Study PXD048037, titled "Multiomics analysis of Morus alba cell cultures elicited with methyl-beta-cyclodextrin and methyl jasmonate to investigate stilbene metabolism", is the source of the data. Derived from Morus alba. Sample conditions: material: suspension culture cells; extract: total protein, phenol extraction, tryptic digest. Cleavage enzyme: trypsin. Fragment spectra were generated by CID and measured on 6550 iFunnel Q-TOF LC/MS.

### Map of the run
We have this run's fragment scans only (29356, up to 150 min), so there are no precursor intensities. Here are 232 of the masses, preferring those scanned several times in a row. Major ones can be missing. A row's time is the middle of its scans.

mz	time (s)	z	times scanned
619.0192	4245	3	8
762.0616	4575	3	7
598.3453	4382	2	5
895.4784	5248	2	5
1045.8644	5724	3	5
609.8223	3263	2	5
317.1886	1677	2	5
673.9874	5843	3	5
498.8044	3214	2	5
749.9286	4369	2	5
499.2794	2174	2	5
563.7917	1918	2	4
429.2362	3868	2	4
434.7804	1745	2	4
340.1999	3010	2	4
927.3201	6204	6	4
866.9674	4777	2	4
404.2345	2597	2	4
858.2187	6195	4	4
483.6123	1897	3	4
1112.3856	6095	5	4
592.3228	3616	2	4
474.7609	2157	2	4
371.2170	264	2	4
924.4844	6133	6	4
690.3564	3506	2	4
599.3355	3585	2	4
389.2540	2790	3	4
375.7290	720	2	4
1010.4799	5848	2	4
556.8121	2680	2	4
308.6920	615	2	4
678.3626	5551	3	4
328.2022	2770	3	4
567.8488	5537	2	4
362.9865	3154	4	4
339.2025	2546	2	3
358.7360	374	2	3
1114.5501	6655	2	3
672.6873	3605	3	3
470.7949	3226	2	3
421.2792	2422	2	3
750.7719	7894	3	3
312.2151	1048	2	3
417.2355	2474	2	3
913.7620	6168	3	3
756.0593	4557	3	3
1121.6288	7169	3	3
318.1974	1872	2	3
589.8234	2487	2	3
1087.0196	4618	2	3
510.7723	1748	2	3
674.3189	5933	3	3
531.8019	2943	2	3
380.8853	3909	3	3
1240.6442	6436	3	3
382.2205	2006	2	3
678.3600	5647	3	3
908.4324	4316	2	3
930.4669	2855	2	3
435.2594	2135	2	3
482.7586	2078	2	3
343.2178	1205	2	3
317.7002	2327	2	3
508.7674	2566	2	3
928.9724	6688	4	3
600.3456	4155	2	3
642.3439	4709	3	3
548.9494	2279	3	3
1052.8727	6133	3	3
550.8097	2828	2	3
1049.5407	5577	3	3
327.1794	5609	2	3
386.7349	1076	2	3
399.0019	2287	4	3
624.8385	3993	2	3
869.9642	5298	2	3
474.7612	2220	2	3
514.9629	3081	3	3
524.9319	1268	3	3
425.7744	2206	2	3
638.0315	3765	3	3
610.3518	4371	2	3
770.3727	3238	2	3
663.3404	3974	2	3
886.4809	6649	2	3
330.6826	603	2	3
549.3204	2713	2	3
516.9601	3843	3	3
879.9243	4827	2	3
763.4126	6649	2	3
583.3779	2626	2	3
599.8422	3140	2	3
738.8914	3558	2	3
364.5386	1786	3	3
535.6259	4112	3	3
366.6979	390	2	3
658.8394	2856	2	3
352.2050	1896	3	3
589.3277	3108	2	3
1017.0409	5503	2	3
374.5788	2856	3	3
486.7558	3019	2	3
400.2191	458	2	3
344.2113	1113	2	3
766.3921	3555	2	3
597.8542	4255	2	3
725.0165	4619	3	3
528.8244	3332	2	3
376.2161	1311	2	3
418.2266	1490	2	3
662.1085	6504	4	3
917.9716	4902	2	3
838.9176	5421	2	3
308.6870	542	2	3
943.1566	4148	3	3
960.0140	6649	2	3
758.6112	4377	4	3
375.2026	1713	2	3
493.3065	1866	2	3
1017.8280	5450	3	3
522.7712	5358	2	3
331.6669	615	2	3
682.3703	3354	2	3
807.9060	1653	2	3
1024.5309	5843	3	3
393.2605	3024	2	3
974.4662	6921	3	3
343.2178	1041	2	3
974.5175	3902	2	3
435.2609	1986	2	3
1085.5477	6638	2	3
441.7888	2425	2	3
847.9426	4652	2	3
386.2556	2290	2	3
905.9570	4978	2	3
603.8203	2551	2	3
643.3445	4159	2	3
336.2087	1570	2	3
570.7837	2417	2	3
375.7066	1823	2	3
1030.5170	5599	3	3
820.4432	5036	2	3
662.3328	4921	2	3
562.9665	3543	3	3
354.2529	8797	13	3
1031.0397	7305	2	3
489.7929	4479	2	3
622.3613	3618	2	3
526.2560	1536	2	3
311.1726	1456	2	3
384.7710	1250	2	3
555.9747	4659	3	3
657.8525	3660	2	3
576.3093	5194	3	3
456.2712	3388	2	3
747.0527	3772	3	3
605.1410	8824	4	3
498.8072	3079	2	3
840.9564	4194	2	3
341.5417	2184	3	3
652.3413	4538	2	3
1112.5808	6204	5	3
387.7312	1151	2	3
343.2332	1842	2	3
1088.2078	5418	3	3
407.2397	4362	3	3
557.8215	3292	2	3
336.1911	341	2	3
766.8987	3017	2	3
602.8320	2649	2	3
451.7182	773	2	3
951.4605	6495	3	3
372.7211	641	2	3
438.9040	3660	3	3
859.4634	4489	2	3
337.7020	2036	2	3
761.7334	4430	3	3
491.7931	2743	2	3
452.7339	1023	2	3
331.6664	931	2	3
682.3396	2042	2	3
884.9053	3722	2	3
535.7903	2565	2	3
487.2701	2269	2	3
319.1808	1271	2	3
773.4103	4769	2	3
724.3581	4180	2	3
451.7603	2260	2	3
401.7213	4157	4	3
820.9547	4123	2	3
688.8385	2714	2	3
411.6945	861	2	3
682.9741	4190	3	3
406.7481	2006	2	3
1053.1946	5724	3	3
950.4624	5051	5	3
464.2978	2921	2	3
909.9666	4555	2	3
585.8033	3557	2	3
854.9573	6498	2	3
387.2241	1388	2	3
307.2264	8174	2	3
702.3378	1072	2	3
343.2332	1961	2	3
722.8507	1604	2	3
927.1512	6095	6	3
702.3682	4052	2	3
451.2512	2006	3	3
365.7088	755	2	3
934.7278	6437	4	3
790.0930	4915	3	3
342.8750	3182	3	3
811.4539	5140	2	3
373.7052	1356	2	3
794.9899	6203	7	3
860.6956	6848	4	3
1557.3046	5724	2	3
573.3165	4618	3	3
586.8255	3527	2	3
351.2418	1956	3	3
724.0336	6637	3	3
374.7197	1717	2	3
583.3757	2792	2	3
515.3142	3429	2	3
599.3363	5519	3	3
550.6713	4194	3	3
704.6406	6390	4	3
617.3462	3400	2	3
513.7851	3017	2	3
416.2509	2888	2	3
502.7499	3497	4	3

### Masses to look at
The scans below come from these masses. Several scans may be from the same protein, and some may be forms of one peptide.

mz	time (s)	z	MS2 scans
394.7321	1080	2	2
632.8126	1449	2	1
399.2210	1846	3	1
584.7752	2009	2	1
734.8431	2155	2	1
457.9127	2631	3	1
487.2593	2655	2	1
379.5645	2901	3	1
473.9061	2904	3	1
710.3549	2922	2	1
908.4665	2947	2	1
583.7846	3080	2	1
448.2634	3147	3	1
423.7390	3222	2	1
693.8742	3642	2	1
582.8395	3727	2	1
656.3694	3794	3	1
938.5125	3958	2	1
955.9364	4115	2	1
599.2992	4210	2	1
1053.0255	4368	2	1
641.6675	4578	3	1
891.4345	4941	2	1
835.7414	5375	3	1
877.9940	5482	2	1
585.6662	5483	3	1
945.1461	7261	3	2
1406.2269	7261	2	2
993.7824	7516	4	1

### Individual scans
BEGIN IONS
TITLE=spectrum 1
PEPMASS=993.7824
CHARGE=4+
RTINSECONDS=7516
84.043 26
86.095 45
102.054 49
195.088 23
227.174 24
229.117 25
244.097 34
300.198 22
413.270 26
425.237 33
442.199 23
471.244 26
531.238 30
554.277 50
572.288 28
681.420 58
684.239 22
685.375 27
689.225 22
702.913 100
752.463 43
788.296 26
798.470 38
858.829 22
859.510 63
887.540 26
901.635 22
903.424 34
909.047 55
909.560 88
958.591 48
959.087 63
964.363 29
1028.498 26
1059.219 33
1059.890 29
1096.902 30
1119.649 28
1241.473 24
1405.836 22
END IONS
Best match: LDITELLEDLDAEEDENVVVTLVPKVGIGHVSIGGLK[Carbamyl], probability 35%; else anything else, probability 65%
From: Polyphenol oxidase (L484_012131, W9RDC2, Morus notabilis), if the peptide is right
Interpreted peaks: 84.043 = immonium E-18, 86.095 = immonium L/I, 102.054 = immonium E, 229.117 = b2, 413.270 = int(VVTL), 425.237 = b4-18, 471.244 = int(LLED), 554.277 = b5-18, 572.288 = b5, 685.375 = b6, 702.913 = y14(2+), 752.463 = y15(2+), 798.470 = b7, 859.510 = y17(2+), 909.047 = y18(2+), 958.591 = y19(2+), 959.087 = y19(2+) iso1

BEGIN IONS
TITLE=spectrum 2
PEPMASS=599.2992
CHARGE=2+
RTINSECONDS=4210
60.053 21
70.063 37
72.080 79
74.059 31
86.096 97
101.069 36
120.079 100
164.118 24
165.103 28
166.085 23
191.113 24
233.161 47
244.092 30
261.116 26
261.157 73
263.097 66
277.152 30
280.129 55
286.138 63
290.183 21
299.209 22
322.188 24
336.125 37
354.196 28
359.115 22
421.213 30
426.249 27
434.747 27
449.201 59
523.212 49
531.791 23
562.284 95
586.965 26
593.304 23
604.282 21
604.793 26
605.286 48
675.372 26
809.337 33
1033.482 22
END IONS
Best match: LGDYLIDQNF, probability 90%
From: Profilin (L484_026290, W9RV33, Morus notabilis)
Interpreted peaks: 86.096 = immonium L/I, 101.069 = immonium Q, 120.079 = immonium F, 166.085 = y1, 280.129 = y2, 286.138 = b3, 449.201 = b4, 523.212 = y4, 562.284 = b5, 675.372 = b6

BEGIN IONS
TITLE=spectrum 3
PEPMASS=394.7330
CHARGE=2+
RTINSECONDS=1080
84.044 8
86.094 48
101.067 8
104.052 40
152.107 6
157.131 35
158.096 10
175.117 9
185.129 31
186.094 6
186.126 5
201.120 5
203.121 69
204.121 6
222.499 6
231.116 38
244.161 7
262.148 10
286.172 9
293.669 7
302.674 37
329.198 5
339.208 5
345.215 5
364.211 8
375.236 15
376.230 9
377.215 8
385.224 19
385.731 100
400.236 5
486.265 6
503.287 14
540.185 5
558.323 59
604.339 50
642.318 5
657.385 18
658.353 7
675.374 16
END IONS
Best match: LATQLSR, probability 99%
From: Inosine-5'-monophosphate dehydrogenase (L484_019247, W9RD41, Morus notabilis)
Interpreted peaks: 84.044 = immonium Q-17, 86.094 = immonium L/I, 157.131 = a2, 175.117 = y1, 185.129 = b2, 201.120 = int(LS), 262.148 = y2, 286.172 = b3, 293.669 = y5-18(2+), 302.674 = y5(2+), 375.236 = y3, 385.731 = precursor-18(2+), 486.265 = y4-17, 503.287 = y4, 604.339 = y5, 658.353 = y6-17, 675.374 = y6

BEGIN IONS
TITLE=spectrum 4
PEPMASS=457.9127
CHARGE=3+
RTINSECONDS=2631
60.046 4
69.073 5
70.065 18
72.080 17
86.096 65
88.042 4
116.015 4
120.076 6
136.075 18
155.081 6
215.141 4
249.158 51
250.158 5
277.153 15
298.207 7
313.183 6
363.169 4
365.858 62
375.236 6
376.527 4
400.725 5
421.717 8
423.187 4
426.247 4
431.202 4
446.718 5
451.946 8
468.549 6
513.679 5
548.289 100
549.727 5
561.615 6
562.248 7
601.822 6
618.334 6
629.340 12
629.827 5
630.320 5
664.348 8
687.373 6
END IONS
Best match: IYPGVSHGWTVR, probability 90%
From: Dienelactone hydrolase domain-containing protein (L484_010049, W9RL70, Morus notabilis)
Interpreted peaks: 60.046 = immonium S, 70.065 = immonium P, 72.080 = immonium V, 86.096 = immonium L/I, 136.075 = immonium Y, 155.081 = int(PG), 249.158 = a2, 277.153 = b2, 375.236 = y3, 421.717 = y7(2+), 548.289 = y10(2+), 618.334 = y5, 629.827 = y11(2+)

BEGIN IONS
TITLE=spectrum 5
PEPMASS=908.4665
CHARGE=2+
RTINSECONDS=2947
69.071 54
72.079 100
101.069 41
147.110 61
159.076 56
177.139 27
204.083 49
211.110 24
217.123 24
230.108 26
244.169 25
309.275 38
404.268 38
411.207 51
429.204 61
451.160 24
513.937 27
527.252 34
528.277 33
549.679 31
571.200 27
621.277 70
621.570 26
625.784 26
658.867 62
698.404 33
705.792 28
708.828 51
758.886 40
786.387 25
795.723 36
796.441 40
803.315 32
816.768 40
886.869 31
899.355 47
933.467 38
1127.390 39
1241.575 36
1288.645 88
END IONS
Best match: unknown

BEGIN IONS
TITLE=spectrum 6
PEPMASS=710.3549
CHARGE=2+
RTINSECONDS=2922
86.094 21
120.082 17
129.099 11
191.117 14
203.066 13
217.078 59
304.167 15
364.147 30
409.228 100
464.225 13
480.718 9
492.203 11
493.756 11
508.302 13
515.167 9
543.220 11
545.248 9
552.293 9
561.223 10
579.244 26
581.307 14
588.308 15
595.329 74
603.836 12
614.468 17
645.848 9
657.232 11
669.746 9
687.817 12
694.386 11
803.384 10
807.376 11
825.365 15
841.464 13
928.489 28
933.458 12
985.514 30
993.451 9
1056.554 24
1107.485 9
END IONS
Best match: SEFAGSFVSVPHR, probability 99%
From: Polyphenol oxidase (L484_012131, W9RDC2, Morus notabilis)
Interpreted peaks: 120.082 = immonium F, 217.078 = b2, 364.147 = b3, 409.228 = y3, 492.203 = b5, 508.302 = y4, 561.223 = b6-18, 579.244 = b6, 595.329 = y5, 694.386 = y6, 807.376 = b8-18, 825.365 = b8, 841.464 = y7, 928.489 = y8, 985.514 = y9, 993.451 = b10-18, 1056.554 = y10

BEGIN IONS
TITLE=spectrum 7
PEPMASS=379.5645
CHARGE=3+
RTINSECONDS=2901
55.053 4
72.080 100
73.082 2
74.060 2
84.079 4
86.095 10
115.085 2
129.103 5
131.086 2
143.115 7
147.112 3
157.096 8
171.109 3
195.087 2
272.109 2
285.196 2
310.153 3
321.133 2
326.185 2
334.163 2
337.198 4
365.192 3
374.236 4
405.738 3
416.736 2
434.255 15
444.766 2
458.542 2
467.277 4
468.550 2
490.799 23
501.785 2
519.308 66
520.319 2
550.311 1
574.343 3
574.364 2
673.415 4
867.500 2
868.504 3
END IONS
Best match: VGIGHVSIGGLK, probability 99%
From: Polyphenol oxidase (L484_012131, W9RDC2, Morus notabilis)
Interpreted peaks: 72.080 = immonium V, 73.082 = immonium V iso1, 74.060 = y1(2+), 86.095 = immonium L/I, 129.103 = a2, 147.112 = y1, 157.096 = b2, 195.087 = int(GH), 365.192 = int(GIGH), 374.236 = y4, 405.738 = y8(2+), 434.255 = y9(2+), 490.799 = y10(2+), 519.308 = y11(2+), 574.364 = y6, 673.415 = y7, 867.500 = y9

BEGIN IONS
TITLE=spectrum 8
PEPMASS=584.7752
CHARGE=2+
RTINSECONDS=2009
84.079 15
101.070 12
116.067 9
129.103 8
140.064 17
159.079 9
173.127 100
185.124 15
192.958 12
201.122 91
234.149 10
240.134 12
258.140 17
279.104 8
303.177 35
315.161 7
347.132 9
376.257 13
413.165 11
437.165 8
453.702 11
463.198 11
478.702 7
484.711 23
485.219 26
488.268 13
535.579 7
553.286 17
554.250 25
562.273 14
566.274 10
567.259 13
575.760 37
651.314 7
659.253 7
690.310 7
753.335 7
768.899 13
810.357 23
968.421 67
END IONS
Best match: TVGTGGMFDQR, probability 99%
From: Single-stranded DNA-binding protein (L484_006897, W9S301, Morus notabilis)
Interpreted peaks: 101.070 = immonium Q, 173.127 = a2, 201.122 = b2, 240.134 = b3-18, 258.140 = b3, 303.177 = y2, 484.711 = y9(2+), 575.760 = precursor-18(2+), 753.335 = y6, 810.357 = y7, 968.421 = y9

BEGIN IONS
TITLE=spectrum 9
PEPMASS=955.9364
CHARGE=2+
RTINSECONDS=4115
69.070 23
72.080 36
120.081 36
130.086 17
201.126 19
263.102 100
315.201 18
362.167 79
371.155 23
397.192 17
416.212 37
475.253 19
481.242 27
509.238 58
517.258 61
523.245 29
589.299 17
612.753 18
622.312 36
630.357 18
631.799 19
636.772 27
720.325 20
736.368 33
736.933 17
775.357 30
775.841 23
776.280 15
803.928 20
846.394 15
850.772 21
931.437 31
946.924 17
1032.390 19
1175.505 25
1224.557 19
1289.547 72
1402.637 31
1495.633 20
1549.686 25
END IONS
Best match: FDVFINDEDDALTGPDK, probability 99%
From: Polyphenol oxidase (L484_012131, W9RDC2, Morus notabilis)
Interpreted peaks: 72.080 = immonium V, 120.081 = immonium F, 130.086 = y1-17, 263.102 = b2, 362.167 = b3, 371.155 = int(TGPD), 416.212 = y4, 475.253 = int(DVFI), 481.242 = a4, 509.238 = b4, 517.258 = y5, 622.312 = b5, 630.357 = y6, 636.772 = y12-17(2+), 736.368 = b6, 775.357 = y14(2+), 931.437 = y9, 946.924 = precursor-18(2+), 1175.505 = y11, 1289.547 = y12, 1402.637 = y13, 1495.633 = b13, 1549.686 = y14

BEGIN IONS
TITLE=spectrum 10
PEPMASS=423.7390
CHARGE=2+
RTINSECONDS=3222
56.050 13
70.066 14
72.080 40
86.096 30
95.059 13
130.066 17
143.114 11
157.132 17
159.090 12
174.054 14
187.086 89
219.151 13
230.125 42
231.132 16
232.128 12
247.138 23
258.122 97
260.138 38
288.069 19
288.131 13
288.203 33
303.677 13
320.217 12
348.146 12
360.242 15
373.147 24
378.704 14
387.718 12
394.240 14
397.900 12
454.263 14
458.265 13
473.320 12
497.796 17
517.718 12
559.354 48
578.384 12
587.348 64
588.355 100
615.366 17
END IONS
Best match: no confident match

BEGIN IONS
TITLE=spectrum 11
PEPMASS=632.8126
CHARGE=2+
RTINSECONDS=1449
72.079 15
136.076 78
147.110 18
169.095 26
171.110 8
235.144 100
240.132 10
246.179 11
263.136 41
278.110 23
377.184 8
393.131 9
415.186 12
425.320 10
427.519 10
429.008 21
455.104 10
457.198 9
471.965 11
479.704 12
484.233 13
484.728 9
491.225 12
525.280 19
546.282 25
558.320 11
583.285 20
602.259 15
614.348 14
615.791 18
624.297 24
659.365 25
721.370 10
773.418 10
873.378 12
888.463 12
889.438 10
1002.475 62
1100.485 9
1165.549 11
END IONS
Best match: VYNDNINGEVK, probability 99%
From: Single-stranded DNA-binding protein (L484_006897, W9S301, Morus notabilis)
Interpreted peaks: 72.079 = immonium V, 136.076 = immonium Y, 147.110 = y1, 235.144 = a2, 246.179 = y2, 263.136 = b2, 278.110 = int(YN), 377.184 = b3, 457.198 = int(NDNI), 546.282 = y5, 583.285 = y10(2+), 624.297 = precursor-17(2+), 659.365 = y6, 773.418 = y7, 873.378 = b8-17, 1002.475 = y9, 1100.485 = b10-18, 1165.549 = y10

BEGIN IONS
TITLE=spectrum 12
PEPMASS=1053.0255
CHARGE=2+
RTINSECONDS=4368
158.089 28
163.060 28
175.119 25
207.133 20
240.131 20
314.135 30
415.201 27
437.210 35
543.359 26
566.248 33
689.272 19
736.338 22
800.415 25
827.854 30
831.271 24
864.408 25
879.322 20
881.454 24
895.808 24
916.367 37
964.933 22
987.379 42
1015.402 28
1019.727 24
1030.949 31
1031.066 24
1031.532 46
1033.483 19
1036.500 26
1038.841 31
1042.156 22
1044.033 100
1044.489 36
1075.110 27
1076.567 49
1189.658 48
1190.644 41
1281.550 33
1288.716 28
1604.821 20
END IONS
Best match: EKDEADEVLVIQGIEFDR, probability 90%
From: Polyphenol oxidase (L484_012131, W9RDC2, Morus notabilis)
Interpreted peaks: 158.089 = y1-17, 175.119 = y1, 240.131 = b2-18, 437.210 = y3, 566.248 = y4, 864.408 = y7, 916.367 = b8, 1044.033 = precursor-18(2+), 1044.489 = precursor-17(2+), 1076.567 = y9, 1189.658 = y10, 1288.716 = y11

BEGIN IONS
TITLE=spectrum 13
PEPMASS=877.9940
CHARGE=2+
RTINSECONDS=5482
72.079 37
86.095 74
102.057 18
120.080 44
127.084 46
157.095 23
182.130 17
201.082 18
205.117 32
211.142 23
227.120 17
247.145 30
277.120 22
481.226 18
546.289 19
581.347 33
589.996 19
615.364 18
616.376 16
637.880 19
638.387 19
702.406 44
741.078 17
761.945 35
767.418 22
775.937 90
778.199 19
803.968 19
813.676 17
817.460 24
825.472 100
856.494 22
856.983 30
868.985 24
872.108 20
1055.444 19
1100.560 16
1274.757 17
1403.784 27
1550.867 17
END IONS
Best match: VGIGHVSIGGLK[Carbamyl]IEFVS, probability 40%; else anything else, probability 60%
From: Polyphenol oxidase (L484_012131, W9RDC2, Morus notabilis), if the peptide is right
Interpreted peaks: 72.079 = immonium V, 86.095 = immonium L/I, 120.080 = immonium F, 157.095 = b2, 205.117 = y2, 247.145 = int(FV), 277.120 = int(EF), 481.226 = y4, 581.347 = b12(2+), 637.880 = b13(2+), 638.387 = b13(2+) iso1, 702.406 = b14(2+), 767.418 = b15-17(2+), 775.937 = b15(2+), 825.472 = b16(2+), 868.985 = precursor-18(2+), 1274.757 = b13, 1403.784 = b14, 1550.867 = b15

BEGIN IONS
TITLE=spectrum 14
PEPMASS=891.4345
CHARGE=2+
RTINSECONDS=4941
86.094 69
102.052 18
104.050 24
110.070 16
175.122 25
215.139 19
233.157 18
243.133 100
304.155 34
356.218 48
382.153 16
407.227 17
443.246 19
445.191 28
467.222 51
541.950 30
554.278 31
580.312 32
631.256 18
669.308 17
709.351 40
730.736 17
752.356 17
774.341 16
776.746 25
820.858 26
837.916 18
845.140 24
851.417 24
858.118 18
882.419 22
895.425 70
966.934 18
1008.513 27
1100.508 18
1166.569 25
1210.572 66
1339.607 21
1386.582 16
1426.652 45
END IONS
Best match: none found

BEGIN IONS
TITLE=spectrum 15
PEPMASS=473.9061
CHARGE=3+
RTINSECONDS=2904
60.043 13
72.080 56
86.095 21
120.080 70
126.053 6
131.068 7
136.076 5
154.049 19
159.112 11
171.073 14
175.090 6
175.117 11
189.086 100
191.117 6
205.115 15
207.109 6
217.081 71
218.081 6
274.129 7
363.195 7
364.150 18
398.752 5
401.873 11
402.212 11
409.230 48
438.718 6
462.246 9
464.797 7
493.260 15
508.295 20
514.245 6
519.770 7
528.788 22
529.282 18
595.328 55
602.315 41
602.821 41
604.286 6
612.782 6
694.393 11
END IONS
Same neutral mass as scan 6, at another charge and at about the same time. Recurring here: scan 6's b2, b3, y3, y4, y5 and y6.
Best match: SEFAGSFVSVPHR, probability 99%
From: Polyphenol oxidase (L484_012131, W9RDC2, Morus notabilis)
Interpreted peaks: 60.043 = a1, 72.080 = immonium V, 120.080 = immonium F, 175.117 = y1, 189.086 = a2, 205.115 = y3(2+), 217.081 = b2, 364.150 = b3, 409.230 = y3, 493.260 = y9(2+), 508.295 = y4, 519.770 = y10-18(2+), 528.788 = y10(2+), 595.328 = y5, 602.315 = y11(2+), 602.821 = y11(2+) iso1, 694.393 = y6

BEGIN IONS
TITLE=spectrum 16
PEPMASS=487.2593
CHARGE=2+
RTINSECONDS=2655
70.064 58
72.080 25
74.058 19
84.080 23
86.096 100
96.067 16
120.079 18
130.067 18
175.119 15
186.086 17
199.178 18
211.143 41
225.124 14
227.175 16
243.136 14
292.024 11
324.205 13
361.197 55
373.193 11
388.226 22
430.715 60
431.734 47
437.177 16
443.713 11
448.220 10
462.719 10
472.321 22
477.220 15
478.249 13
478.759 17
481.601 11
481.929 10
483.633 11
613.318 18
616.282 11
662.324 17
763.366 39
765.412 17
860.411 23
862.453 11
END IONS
Best match: LPTSVDWR, probability 99%
From: Vignain (L484_018940, W9RJW0, Morus notabilis)
Interpreted peaks: 70.064 = immonium P, 72.080 = immonium V, 86.096 = immonium L/I, 175.119 = y1, 211.143 = b2, 361.197 = y2, 430.715 = y7(2+), 478.249 = precursor-18(2+), 613.318 = b6, 662.324 = y5, 763.366 = y6

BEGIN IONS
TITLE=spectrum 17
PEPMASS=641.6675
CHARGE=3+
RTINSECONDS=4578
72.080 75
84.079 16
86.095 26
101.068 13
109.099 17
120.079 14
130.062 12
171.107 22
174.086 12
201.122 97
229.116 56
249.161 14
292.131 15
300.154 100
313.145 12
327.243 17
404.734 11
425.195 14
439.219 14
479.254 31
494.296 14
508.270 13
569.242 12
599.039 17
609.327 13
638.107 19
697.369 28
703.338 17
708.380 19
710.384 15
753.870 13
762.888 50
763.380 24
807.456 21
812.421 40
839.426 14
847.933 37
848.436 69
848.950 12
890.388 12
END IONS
Best match: DLAVMVKDDEVVDFVTK, probability 99%
From: Inosine-5'-monophosphate dehydrogenase (L484_019247, W9RD41, Morus notabilis)
Interpreted peaks: 72.080 = immonium V, 84.079 = immonium K-17, 86.095 = immonium L/I, 120.079 = immonium F, 201.122 = a2, 229.116 = b2, 300.154 = b3, 494.296 = y4, 609.327 = y5, 697.369 = y12(2+), 708.380 = y6, 753.870 = y13-18(2+), 762.888 = y13(2+), 807.456 = y7, 812.421 = y14(2+), 839.426 = y15-17(2+), 847.933 = y15(2+), 848.436 = y15(2+) iso1

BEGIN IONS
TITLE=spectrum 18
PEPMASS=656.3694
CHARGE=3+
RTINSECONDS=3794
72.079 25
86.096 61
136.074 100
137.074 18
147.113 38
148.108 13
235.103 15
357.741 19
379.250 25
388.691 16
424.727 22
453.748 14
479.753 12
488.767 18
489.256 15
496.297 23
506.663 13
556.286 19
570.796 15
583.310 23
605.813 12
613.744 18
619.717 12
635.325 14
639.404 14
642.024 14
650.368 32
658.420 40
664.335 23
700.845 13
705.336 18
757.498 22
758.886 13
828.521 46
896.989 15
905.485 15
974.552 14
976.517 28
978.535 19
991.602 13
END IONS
Best match: IAVHNEALGAYAVQK[Carbamyl]IVK, probability 30%; else IAVHNEALGAYAVQKIVK[Carbamyl], probability 10%; else anything else, probability 60%
The doubt is over which residue is modified.
From: Single-stranded DNA-binding protein (L484_006897, W9S301, Morus notabilis), if the peptide is right
Interpreted peaks (top candidate): 72.079 = immonium V, 86.096 = immonium L/I, 136.074 = immonium Y, 147.113 = y1, 379.250 = y6(2+), 424.727 = b8(2+), 479.753 = b10-18(2+), 488.767 = b10(2+), 496.297 = y8(2+), 605.813 = b12(2+), 650.368 = precursor-18(3+), 658.420 = y5, 664.335 = b6, 757.498 = y6, 828.521 = y7, 905.485 = b9, 974.552 = y8-17, 976.517 = b10, 991.602 = y8

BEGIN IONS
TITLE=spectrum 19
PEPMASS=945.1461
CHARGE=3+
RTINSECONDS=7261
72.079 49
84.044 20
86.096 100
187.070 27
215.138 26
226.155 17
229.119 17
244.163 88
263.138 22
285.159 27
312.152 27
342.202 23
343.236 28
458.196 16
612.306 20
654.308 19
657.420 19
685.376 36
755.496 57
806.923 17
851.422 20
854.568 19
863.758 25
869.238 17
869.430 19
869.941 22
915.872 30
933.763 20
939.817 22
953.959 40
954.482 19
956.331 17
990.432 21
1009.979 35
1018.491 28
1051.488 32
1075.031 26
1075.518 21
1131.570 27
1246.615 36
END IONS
Best match: LDITELLEDLDAEEDENVVVTLVPK and a sodium ion in place of a proton (+21.982 Da), position not fixed by the fragments, probability 40%; else anything else, probability 60%
From: Polyphenol oxidase (L484_012131, W9RDC2, Morus notabilis), if the peptide is right
Interpreted peaks: 72.079 = immonium V, 84.044 = immonium E-18, 86.096 = immonium L/I, 187.070 = int(DA), 215.138 = int(IT), 226.155 = y2-18, 229.119 = b2, 244.163 = y2, 342.202 = b3, 343.236 = y3, 685.376 = b6, 755.496 = y7, 854.568 = y8, 953.959 = y17(2+), 1009.979 = y18-17(2+), 1018.491 = y18(2+), 1075.031 = y19(2+), 1131.570 = y20(2+), 1246.615 = y22(2+)

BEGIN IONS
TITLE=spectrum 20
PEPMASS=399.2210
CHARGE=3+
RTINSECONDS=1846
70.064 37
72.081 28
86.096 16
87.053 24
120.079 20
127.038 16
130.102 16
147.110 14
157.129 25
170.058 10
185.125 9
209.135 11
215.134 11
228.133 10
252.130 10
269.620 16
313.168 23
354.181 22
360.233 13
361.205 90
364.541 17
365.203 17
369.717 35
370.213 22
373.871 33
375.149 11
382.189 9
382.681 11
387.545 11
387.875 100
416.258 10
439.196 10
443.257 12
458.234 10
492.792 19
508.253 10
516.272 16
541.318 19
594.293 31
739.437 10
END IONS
Best match: NPVFINQHVK, probability 80%; else anything else, probability 20%
From: glycerophosphodiester phosphodiesterase (L484_007122, W9RZM5, Morus notabilis), if the peptide is right
Interpreted peaks: 70.064 = immonium P, 72.081 = immonium V, 86.096 = immonium L/I, 120.079 = immonium F, 147.110 = y1, 360.233 = int(VFI), 361.205 = y6-17(2+), 369.717 = y6(2+), 443.257 = y7(2+), 458.234 = b4, 492.792 = y8(2+), 516.272 = b9-18(2+), 541.318 = y9(2+)

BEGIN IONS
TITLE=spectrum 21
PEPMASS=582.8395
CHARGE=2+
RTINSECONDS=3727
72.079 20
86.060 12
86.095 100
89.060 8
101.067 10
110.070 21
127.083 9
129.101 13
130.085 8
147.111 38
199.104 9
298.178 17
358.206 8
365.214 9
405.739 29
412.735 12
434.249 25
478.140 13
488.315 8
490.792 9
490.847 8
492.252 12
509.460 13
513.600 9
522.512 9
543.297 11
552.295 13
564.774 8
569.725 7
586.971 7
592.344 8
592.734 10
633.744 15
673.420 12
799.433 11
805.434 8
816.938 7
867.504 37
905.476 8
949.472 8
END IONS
Against scan 7, this peptide measures about 27.99 Da heavier. The peaks in common include scan 7's y1, y7, y8(2+), y9, y9(2+) and y10(2+).
Best match: [Formyl]-VGIGHVSIGGLK, probability 90%
From: Polyphenol oxidase (L484_012131, W9RDC2, Morus notabilis)
Interpreted peaks: 72.079 = immonium V, 86.095 = immonium L/I, 110.070 = immonium H, 129.101 = y1-18, 130.085 = y1-17, 147.111 = y1, 298.178 = b3, 405.739 = y8(2+), 434.249 = y9(2+), 490.792 = y10(2+), 492.252 = b5, 673.420 = y7, 867.504 = y9, 905.476 = b10

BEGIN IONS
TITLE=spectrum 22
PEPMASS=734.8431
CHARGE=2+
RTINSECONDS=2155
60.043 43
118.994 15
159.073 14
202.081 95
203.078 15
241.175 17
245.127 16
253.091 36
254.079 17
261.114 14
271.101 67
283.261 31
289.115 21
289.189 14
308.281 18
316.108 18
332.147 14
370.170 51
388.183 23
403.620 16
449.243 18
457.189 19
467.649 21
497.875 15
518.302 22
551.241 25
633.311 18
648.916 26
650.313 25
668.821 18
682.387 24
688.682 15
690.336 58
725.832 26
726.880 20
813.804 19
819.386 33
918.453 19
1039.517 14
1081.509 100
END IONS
Best match: NSSVYVEGDIETR, probability 90%
From: Single-stranded DNA-binding protein (L484_006897, W9S301, Morus notabilis)
Interpreted peaks: 202.081 = b2, 271.101 = b3-18, 289.115 = b3, 370.170 = b4-18, 388.183 = b4, 518.302 = y4, 551.241 = b5, 633.311 = y5, 650.313 = b6, 668.821 = y12-18(2+), 690.336 = y6, 725.832 = precursor-18(2+), 819.386 = y7, 918.453 = y8, 1081.509 = y9

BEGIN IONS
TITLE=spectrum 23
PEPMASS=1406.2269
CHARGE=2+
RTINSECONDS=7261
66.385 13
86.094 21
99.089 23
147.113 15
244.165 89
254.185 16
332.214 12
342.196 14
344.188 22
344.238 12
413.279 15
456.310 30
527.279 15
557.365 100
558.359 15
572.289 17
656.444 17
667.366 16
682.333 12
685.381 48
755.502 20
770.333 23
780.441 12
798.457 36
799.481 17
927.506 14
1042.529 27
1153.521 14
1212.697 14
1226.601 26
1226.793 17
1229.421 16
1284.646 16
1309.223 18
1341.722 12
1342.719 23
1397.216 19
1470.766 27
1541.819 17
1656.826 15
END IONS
Best match: LDITELLEDLDAEEDENVVVTLVPK, probability 99%
From: Polyphenol oxidase (L484_012131, W9RDC2, Morus notabilis)
Interpreted peaks: 86.094 = immonium L/I, 147.113 = y1, 244.165 = y2, 342.196 = b3, 413.279 = int(VVTL), 456.310 = y4, 557.365 = y5, 572.289 = b5, 656.444 = y6, 667.366 = b6-18, 685.381 = b6, 755.502 = y7, 780.441 = b7-18, 798.457 = b7, 927.506 = b8, 1042.529 = b9, 1212.697 = y11, 1226.601 = y22-18(2+), 1341.722 = y12, 1397.216 = precursor-18(2+), 1470.766 = y13, 1541.819 = y14, 1656.826 = y15

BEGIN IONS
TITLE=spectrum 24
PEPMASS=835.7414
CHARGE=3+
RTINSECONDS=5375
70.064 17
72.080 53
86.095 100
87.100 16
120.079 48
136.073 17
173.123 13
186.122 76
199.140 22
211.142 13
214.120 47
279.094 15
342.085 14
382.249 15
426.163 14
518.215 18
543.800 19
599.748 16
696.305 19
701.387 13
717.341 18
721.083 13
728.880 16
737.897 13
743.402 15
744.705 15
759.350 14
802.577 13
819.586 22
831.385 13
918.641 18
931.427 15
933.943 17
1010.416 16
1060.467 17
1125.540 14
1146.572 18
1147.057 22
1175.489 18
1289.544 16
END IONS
Best match: NVPIK[Carbamyl]FDVFINDEDDALTGPDK, probability 40%; else anything else, probability 60%
From: Polyphenol oxidase (L484_012131, W9RDC2, Morus notabilis), if the peptide is right
Interpreted peaks: 70.064 = immonium P, 72.080 = immonium V, 86.095 = immonium L/I, 87.100 = immonium L/I iso1, 120.079 = immonium F, 186.122 = a2, 211.142 = int(PI), 214.120 = b2, 701.387 = y7, 743.402 = int(PIK[Carbamyl]FDV), 931.427 = y9, 1060.467 = y10, 1146.572 = y20(2+), 1175.489 = y11, 1289.544 = y12

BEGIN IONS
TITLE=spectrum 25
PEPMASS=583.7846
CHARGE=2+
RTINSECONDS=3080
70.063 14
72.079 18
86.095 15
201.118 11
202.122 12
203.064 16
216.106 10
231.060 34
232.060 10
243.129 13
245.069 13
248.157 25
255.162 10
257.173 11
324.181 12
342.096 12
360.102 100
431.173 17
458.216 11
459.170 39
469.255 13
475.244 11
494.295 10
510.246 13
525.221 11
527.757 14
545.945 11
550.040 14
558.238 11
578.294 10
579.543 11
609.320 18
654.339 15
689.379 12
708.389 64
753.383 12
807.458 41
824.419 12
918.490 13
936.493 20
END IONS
Against scan 17, the neutral mass is about 756.43 Da lighter. Shared peaks include that scan's y4, y5, y6 and y7.
Best match: DDEVVDFVTK, probability 99%
From: Inosine-5'-monophosphate dehydrogenase (L484_019247, W9RD41, Morus notabilis)
Interpreted peaks: 72.079 = immonium V, 203.064 = a2, 231.060 = b2, 248.157 = y2, 360.102 = b3, 431.173 = a4, 459.170 = b4, 494.295 = y4, 558.238 = b5, 609.320 = y5, 708.389 = y6, 807.458 = y7, 918.490 = y8-18, 936.493 = y8

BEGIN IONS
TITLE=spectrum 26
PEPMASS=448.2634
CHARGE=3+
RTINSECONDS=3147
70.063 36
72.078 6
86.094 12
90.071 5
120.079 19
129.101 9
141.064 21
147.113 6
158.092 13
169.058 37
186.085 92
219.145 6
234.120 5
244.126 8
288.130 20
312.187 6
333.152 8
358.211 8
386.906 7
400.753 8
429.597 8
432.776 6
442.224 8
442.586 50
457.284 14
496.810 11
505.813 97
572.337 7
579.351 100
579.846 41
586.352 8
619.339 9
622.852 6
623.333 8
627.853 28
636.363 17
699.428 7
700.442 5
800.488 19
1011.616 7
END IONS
Best match: ANFPLTLDKPVK, probability 99%
From: Polyphenol oxidase (L484_012131, W9RDC2, Morus notabilis)
Interpreted peaks: 70.063 = immonium P, 72.078 = immonium V, 86.094 = immonium L/I, 120.079 = immonium F, 129.101 = y1-18, 147.113 = y1, 158.092 = a2, 169.058 = b2-17, 186.085 = b2, 244.126 = int(DK), 312.187 = int(PLT), 333.152 = b3, 358.211 = int(FPL), 400.753 = y7(2+), 442.586 = precursor-17(3+), 457.284 = y8(2+), 496.810 = y9-18(2+), 505.813 = y9(2+), 579.351 = y10(2+), 586.352 = y5, 627.853 = y11-17(2+), 636.363 = y11(2+), 699.428 = y6, 800.488 = y7

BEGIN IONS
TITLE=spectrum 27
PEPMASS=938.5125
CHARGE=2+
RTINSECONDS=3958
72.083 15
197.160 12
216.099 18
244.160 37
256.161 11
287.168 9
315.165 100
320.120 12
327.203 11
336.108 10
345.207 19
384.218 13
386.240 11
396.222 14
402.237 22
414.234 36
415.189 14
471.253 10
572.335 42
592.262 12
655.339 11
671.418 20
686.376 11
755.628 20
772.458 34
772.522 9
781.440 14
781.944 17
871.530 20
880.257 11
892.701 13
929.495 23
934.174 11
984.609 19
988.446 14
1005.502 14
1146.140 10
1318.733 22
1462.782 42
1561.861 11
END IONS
Best match: SGAVVGSGNYIVTVGLGTPK, probability 99%
From: Aspartic proteinase nepenthesin-2 (L484_007149, W9S7C8, Morus notabilis)
Interpreted peaks: 72.083 = immonium V, 216.099 = b3, 315.165 = b4, 327.203 = y3-18, 345.207 = y3, 384.218 = y4-18, 386.240 = a5, 396.222 = b5-18, 402.237 = y4, 414.234 = b5, 471.253 = b6, 572.335 = y6, 671.418 = y7, 772.458 = y8, 781.440 = y16(2+), 781.944 = y16(2+) iso1, 871.530 = y9, 929.495 = precursor-18(2+), 984.609 = y10, 1005.502 = b11, 1318.733 = y13, 1462.782 = y15, 1561.861 = y16

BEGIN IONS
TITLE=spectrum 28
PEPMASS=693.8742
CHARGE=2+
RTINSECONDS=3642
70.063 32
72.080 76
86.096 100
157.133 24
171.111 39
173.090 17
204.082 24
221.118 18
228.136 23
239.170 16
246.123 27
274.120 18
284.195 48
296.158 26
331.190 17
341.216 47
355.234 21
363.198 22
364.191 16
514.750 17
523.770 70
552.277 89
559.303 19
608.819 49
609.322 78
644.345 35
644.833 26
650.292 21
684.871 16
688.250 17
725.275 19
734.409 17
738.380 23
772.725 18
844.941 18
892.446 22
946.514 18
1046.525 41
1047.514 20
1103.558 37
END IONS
Best match: VALGPGGDLMLTSR, probability 90%
From: glucose-6-phosphate 1-epimerase (L484_016733, W9QVI3, Morus notabilis)
Interpreted peaks: 70.063 = immonium P, 72.080 = immonium V, 86.096 = immonium L/I, 171.111 = b2, 284.195 = b3, 341.216 = b4, 363.198 = y3, 523.770 = y10(2+), 552.277 = y11(2+), 608.819 = y12(2+), 644.345 = y13(2+), 684.871 = precursor-18(2+), 892.446 = y8, 1046.525 = y10, 1103.558 = y11

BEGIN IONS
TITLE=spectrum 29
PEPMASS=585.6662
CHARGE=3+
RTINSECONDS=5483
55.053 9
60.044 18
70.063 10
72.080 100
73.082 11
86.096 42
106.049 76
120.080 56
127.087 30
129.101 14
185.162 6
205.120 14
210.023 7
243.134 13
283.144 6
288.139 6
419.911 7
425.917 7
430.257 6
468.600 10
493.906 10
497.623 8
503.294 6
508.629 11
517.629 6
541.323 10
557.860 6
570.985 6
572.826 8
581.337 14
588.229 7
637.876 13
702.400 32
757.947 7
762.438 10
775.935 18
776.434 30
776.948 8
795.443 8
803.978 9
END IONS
Best match: VGIGHVSIGGLK[Carbamyl]IEFVS, probability 20%; else [Carbamyl]-VGIGHVSIGGLKIEFVS, probability 10%; else anything else, probability 70%
The doubt is over which residue is modified.
From: Polyphenol oxidase (L484_012131, W9RDC2, Morus notabilis), if the peptide is right
Interpreted peaks (top candidate): 60.044 = immonium S, 72.080 = immonium V, 73.082 = immonium V iso1, 86.096 = immonium L/I, 106.049 = y1, 120.080 = immonium F, 129.101 = a2, 205.120 = y2, 243.134 = int(IE), 572.826 = b12-17(2+), 581.337 = b12(2+), 637.876 = b13(2+), 702.400 = b14(2+), 775.935 = b15(2+), 776.434 = b15(2+) iso1

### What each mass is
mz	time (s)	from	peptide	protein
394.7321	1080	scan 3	LATQLSR	Inosine-5'-monophosphate dehydrogenase (W9RD41)
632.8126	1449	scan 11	VYNDNINGEVK	Single-stranded DNA-binding protein (W9S301)
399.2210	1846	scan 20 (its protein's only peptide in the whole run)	NPVFINQHVK (uncertain)	glycerophosphodiester phosphodiesterase (W9RZM5), if the peptide is right (rests on one peptide)
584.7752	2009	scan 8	TVGTGGMFDQR	Single-stranded DNA-binding protein (W9S301)
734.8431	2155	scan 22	NSSVYVEGDIETR	Single-stranded DNA-binding protein (W9S301)
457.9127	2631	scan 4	IYPGVSHGWTVR	Dienelactone hydrolase domain-containing protein (W9RL70)
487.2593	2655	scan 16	LPTSVDWR	Vignain (W9RJW0)
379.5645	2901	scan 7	VGIGHVSIGGLK	Polyphenol oxidase (W9RDC2)
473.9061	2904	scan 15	SEFAGSFVSVPHR	Polyphenol oxidase (W9RDC2)
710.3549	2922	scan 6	SEFAGSFVSVPHR	Polyphenol oxidase (W9RDC2)
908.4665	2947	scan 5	unknown	-
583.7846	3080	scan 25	DDEVVDFVTK	Inosine-5'-monophosphate dehydrogenase (W9RD41)
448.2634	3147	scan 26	ANFPLTLDKPVK	Polyphenol oxidase (W9RDC2)
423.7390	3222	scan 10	unknown	-
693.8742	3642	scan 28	VALGPGGDLMLTSR	glucose-6-phosphate 1-epimerase (W9QVI3)
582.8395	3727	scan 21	[Formyl]-VGIGHVSIGGLK	Polyphenol oxidase (W9RDC2)
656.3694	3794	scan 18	IAVHNEALGAYAVQK[Carbamyl]IVK (only a guess)	Single-stranded DNA-binding protein (W9S301), if the peptide is right
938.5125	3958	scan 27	SGAVVGSGNYIVTVGLGTPK	Aspartic proteinase nepenthesin-2 (W9S7C8)
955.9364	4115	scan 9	FDVFINDEDDALTGPDK	Polyphenol oxidase (W9RDC2)
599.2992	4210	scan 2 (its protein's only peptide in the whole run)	LGDYLIDQNF	Profilin (W9RV33) (rests on one peptide)
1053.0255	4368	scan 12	EKDEADEVLVIQGIEFDR	Polyphenol oxidase (W9RDC2)
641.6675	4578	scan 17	DLAVMVKDDEVVDFVTK	Inosine-5'-monophosphate dehydrogenase (W9RD41)
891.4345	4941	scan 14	unknown	-
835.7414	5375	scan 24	NVPIK[Carbamyl]FDVFINDEDDALTGPDK (only a guess)	Polyphenol oxidase (W9RDC2), if the peptide is right
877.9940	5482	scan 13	VGIGHVSIGGLK[Carbamyl]IEFVS (only a guess)	Polyphenol oxidase (W9RDC2), if the peptide is right
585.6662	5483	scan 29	VGIGHVSIGGLK[Carbamyl]IEFVS (only a guess)	Polyphenol oxidase (W9RDC2), if the peptide is right
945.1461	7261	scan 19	LDITELLEDLDAEEDENVVVTLVPK with a sodium ion in place of a proton (+21.982 Da); the site is not settled (only a guess)	Polyphenol oxidase (W9RDC2), if the peptide is right
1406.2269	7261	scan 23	LDITELLEDLDAEEDENVVVTLVPK	Polyphenol oxidase (W9RDC2)
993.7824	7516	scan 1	LDITELLEDLDAEEDENVVVTLVPKVGIGHVSIGGLK[Carbamyl] (only a guess)	Polyphenol oxidase (W9RDC2), if the peptide is right

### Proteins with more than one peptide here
- Scans 3, 17 and 25: 3 peptides of Inosine-5'-monophosphate dehydrogenase (L484_019247, W9RD41, Morus notabilis). These scans cover residues 44-50 and 193-209 of its 500 residues.
- Scans 6, 7, 9, 12, 15, 21, 23 and 26: 6 peptides of Polyphenol oxidase (L484_012131, W9RDC2, Morus notabilis). These scans cover residues 470-481, 495-512, 518-547 and 560-596 of its 601 residues. Scans 1, 13, 19, 24 and 29 may belong here too.
- Scans 8, 11 and 22: 3 peptides of Single-stranded DNA-binding protein (L484_006897, W9S301, Morus notabilis). These scans cover residues 111-121 and 155-178 of its 337 residues. Scan 18 may belong here too.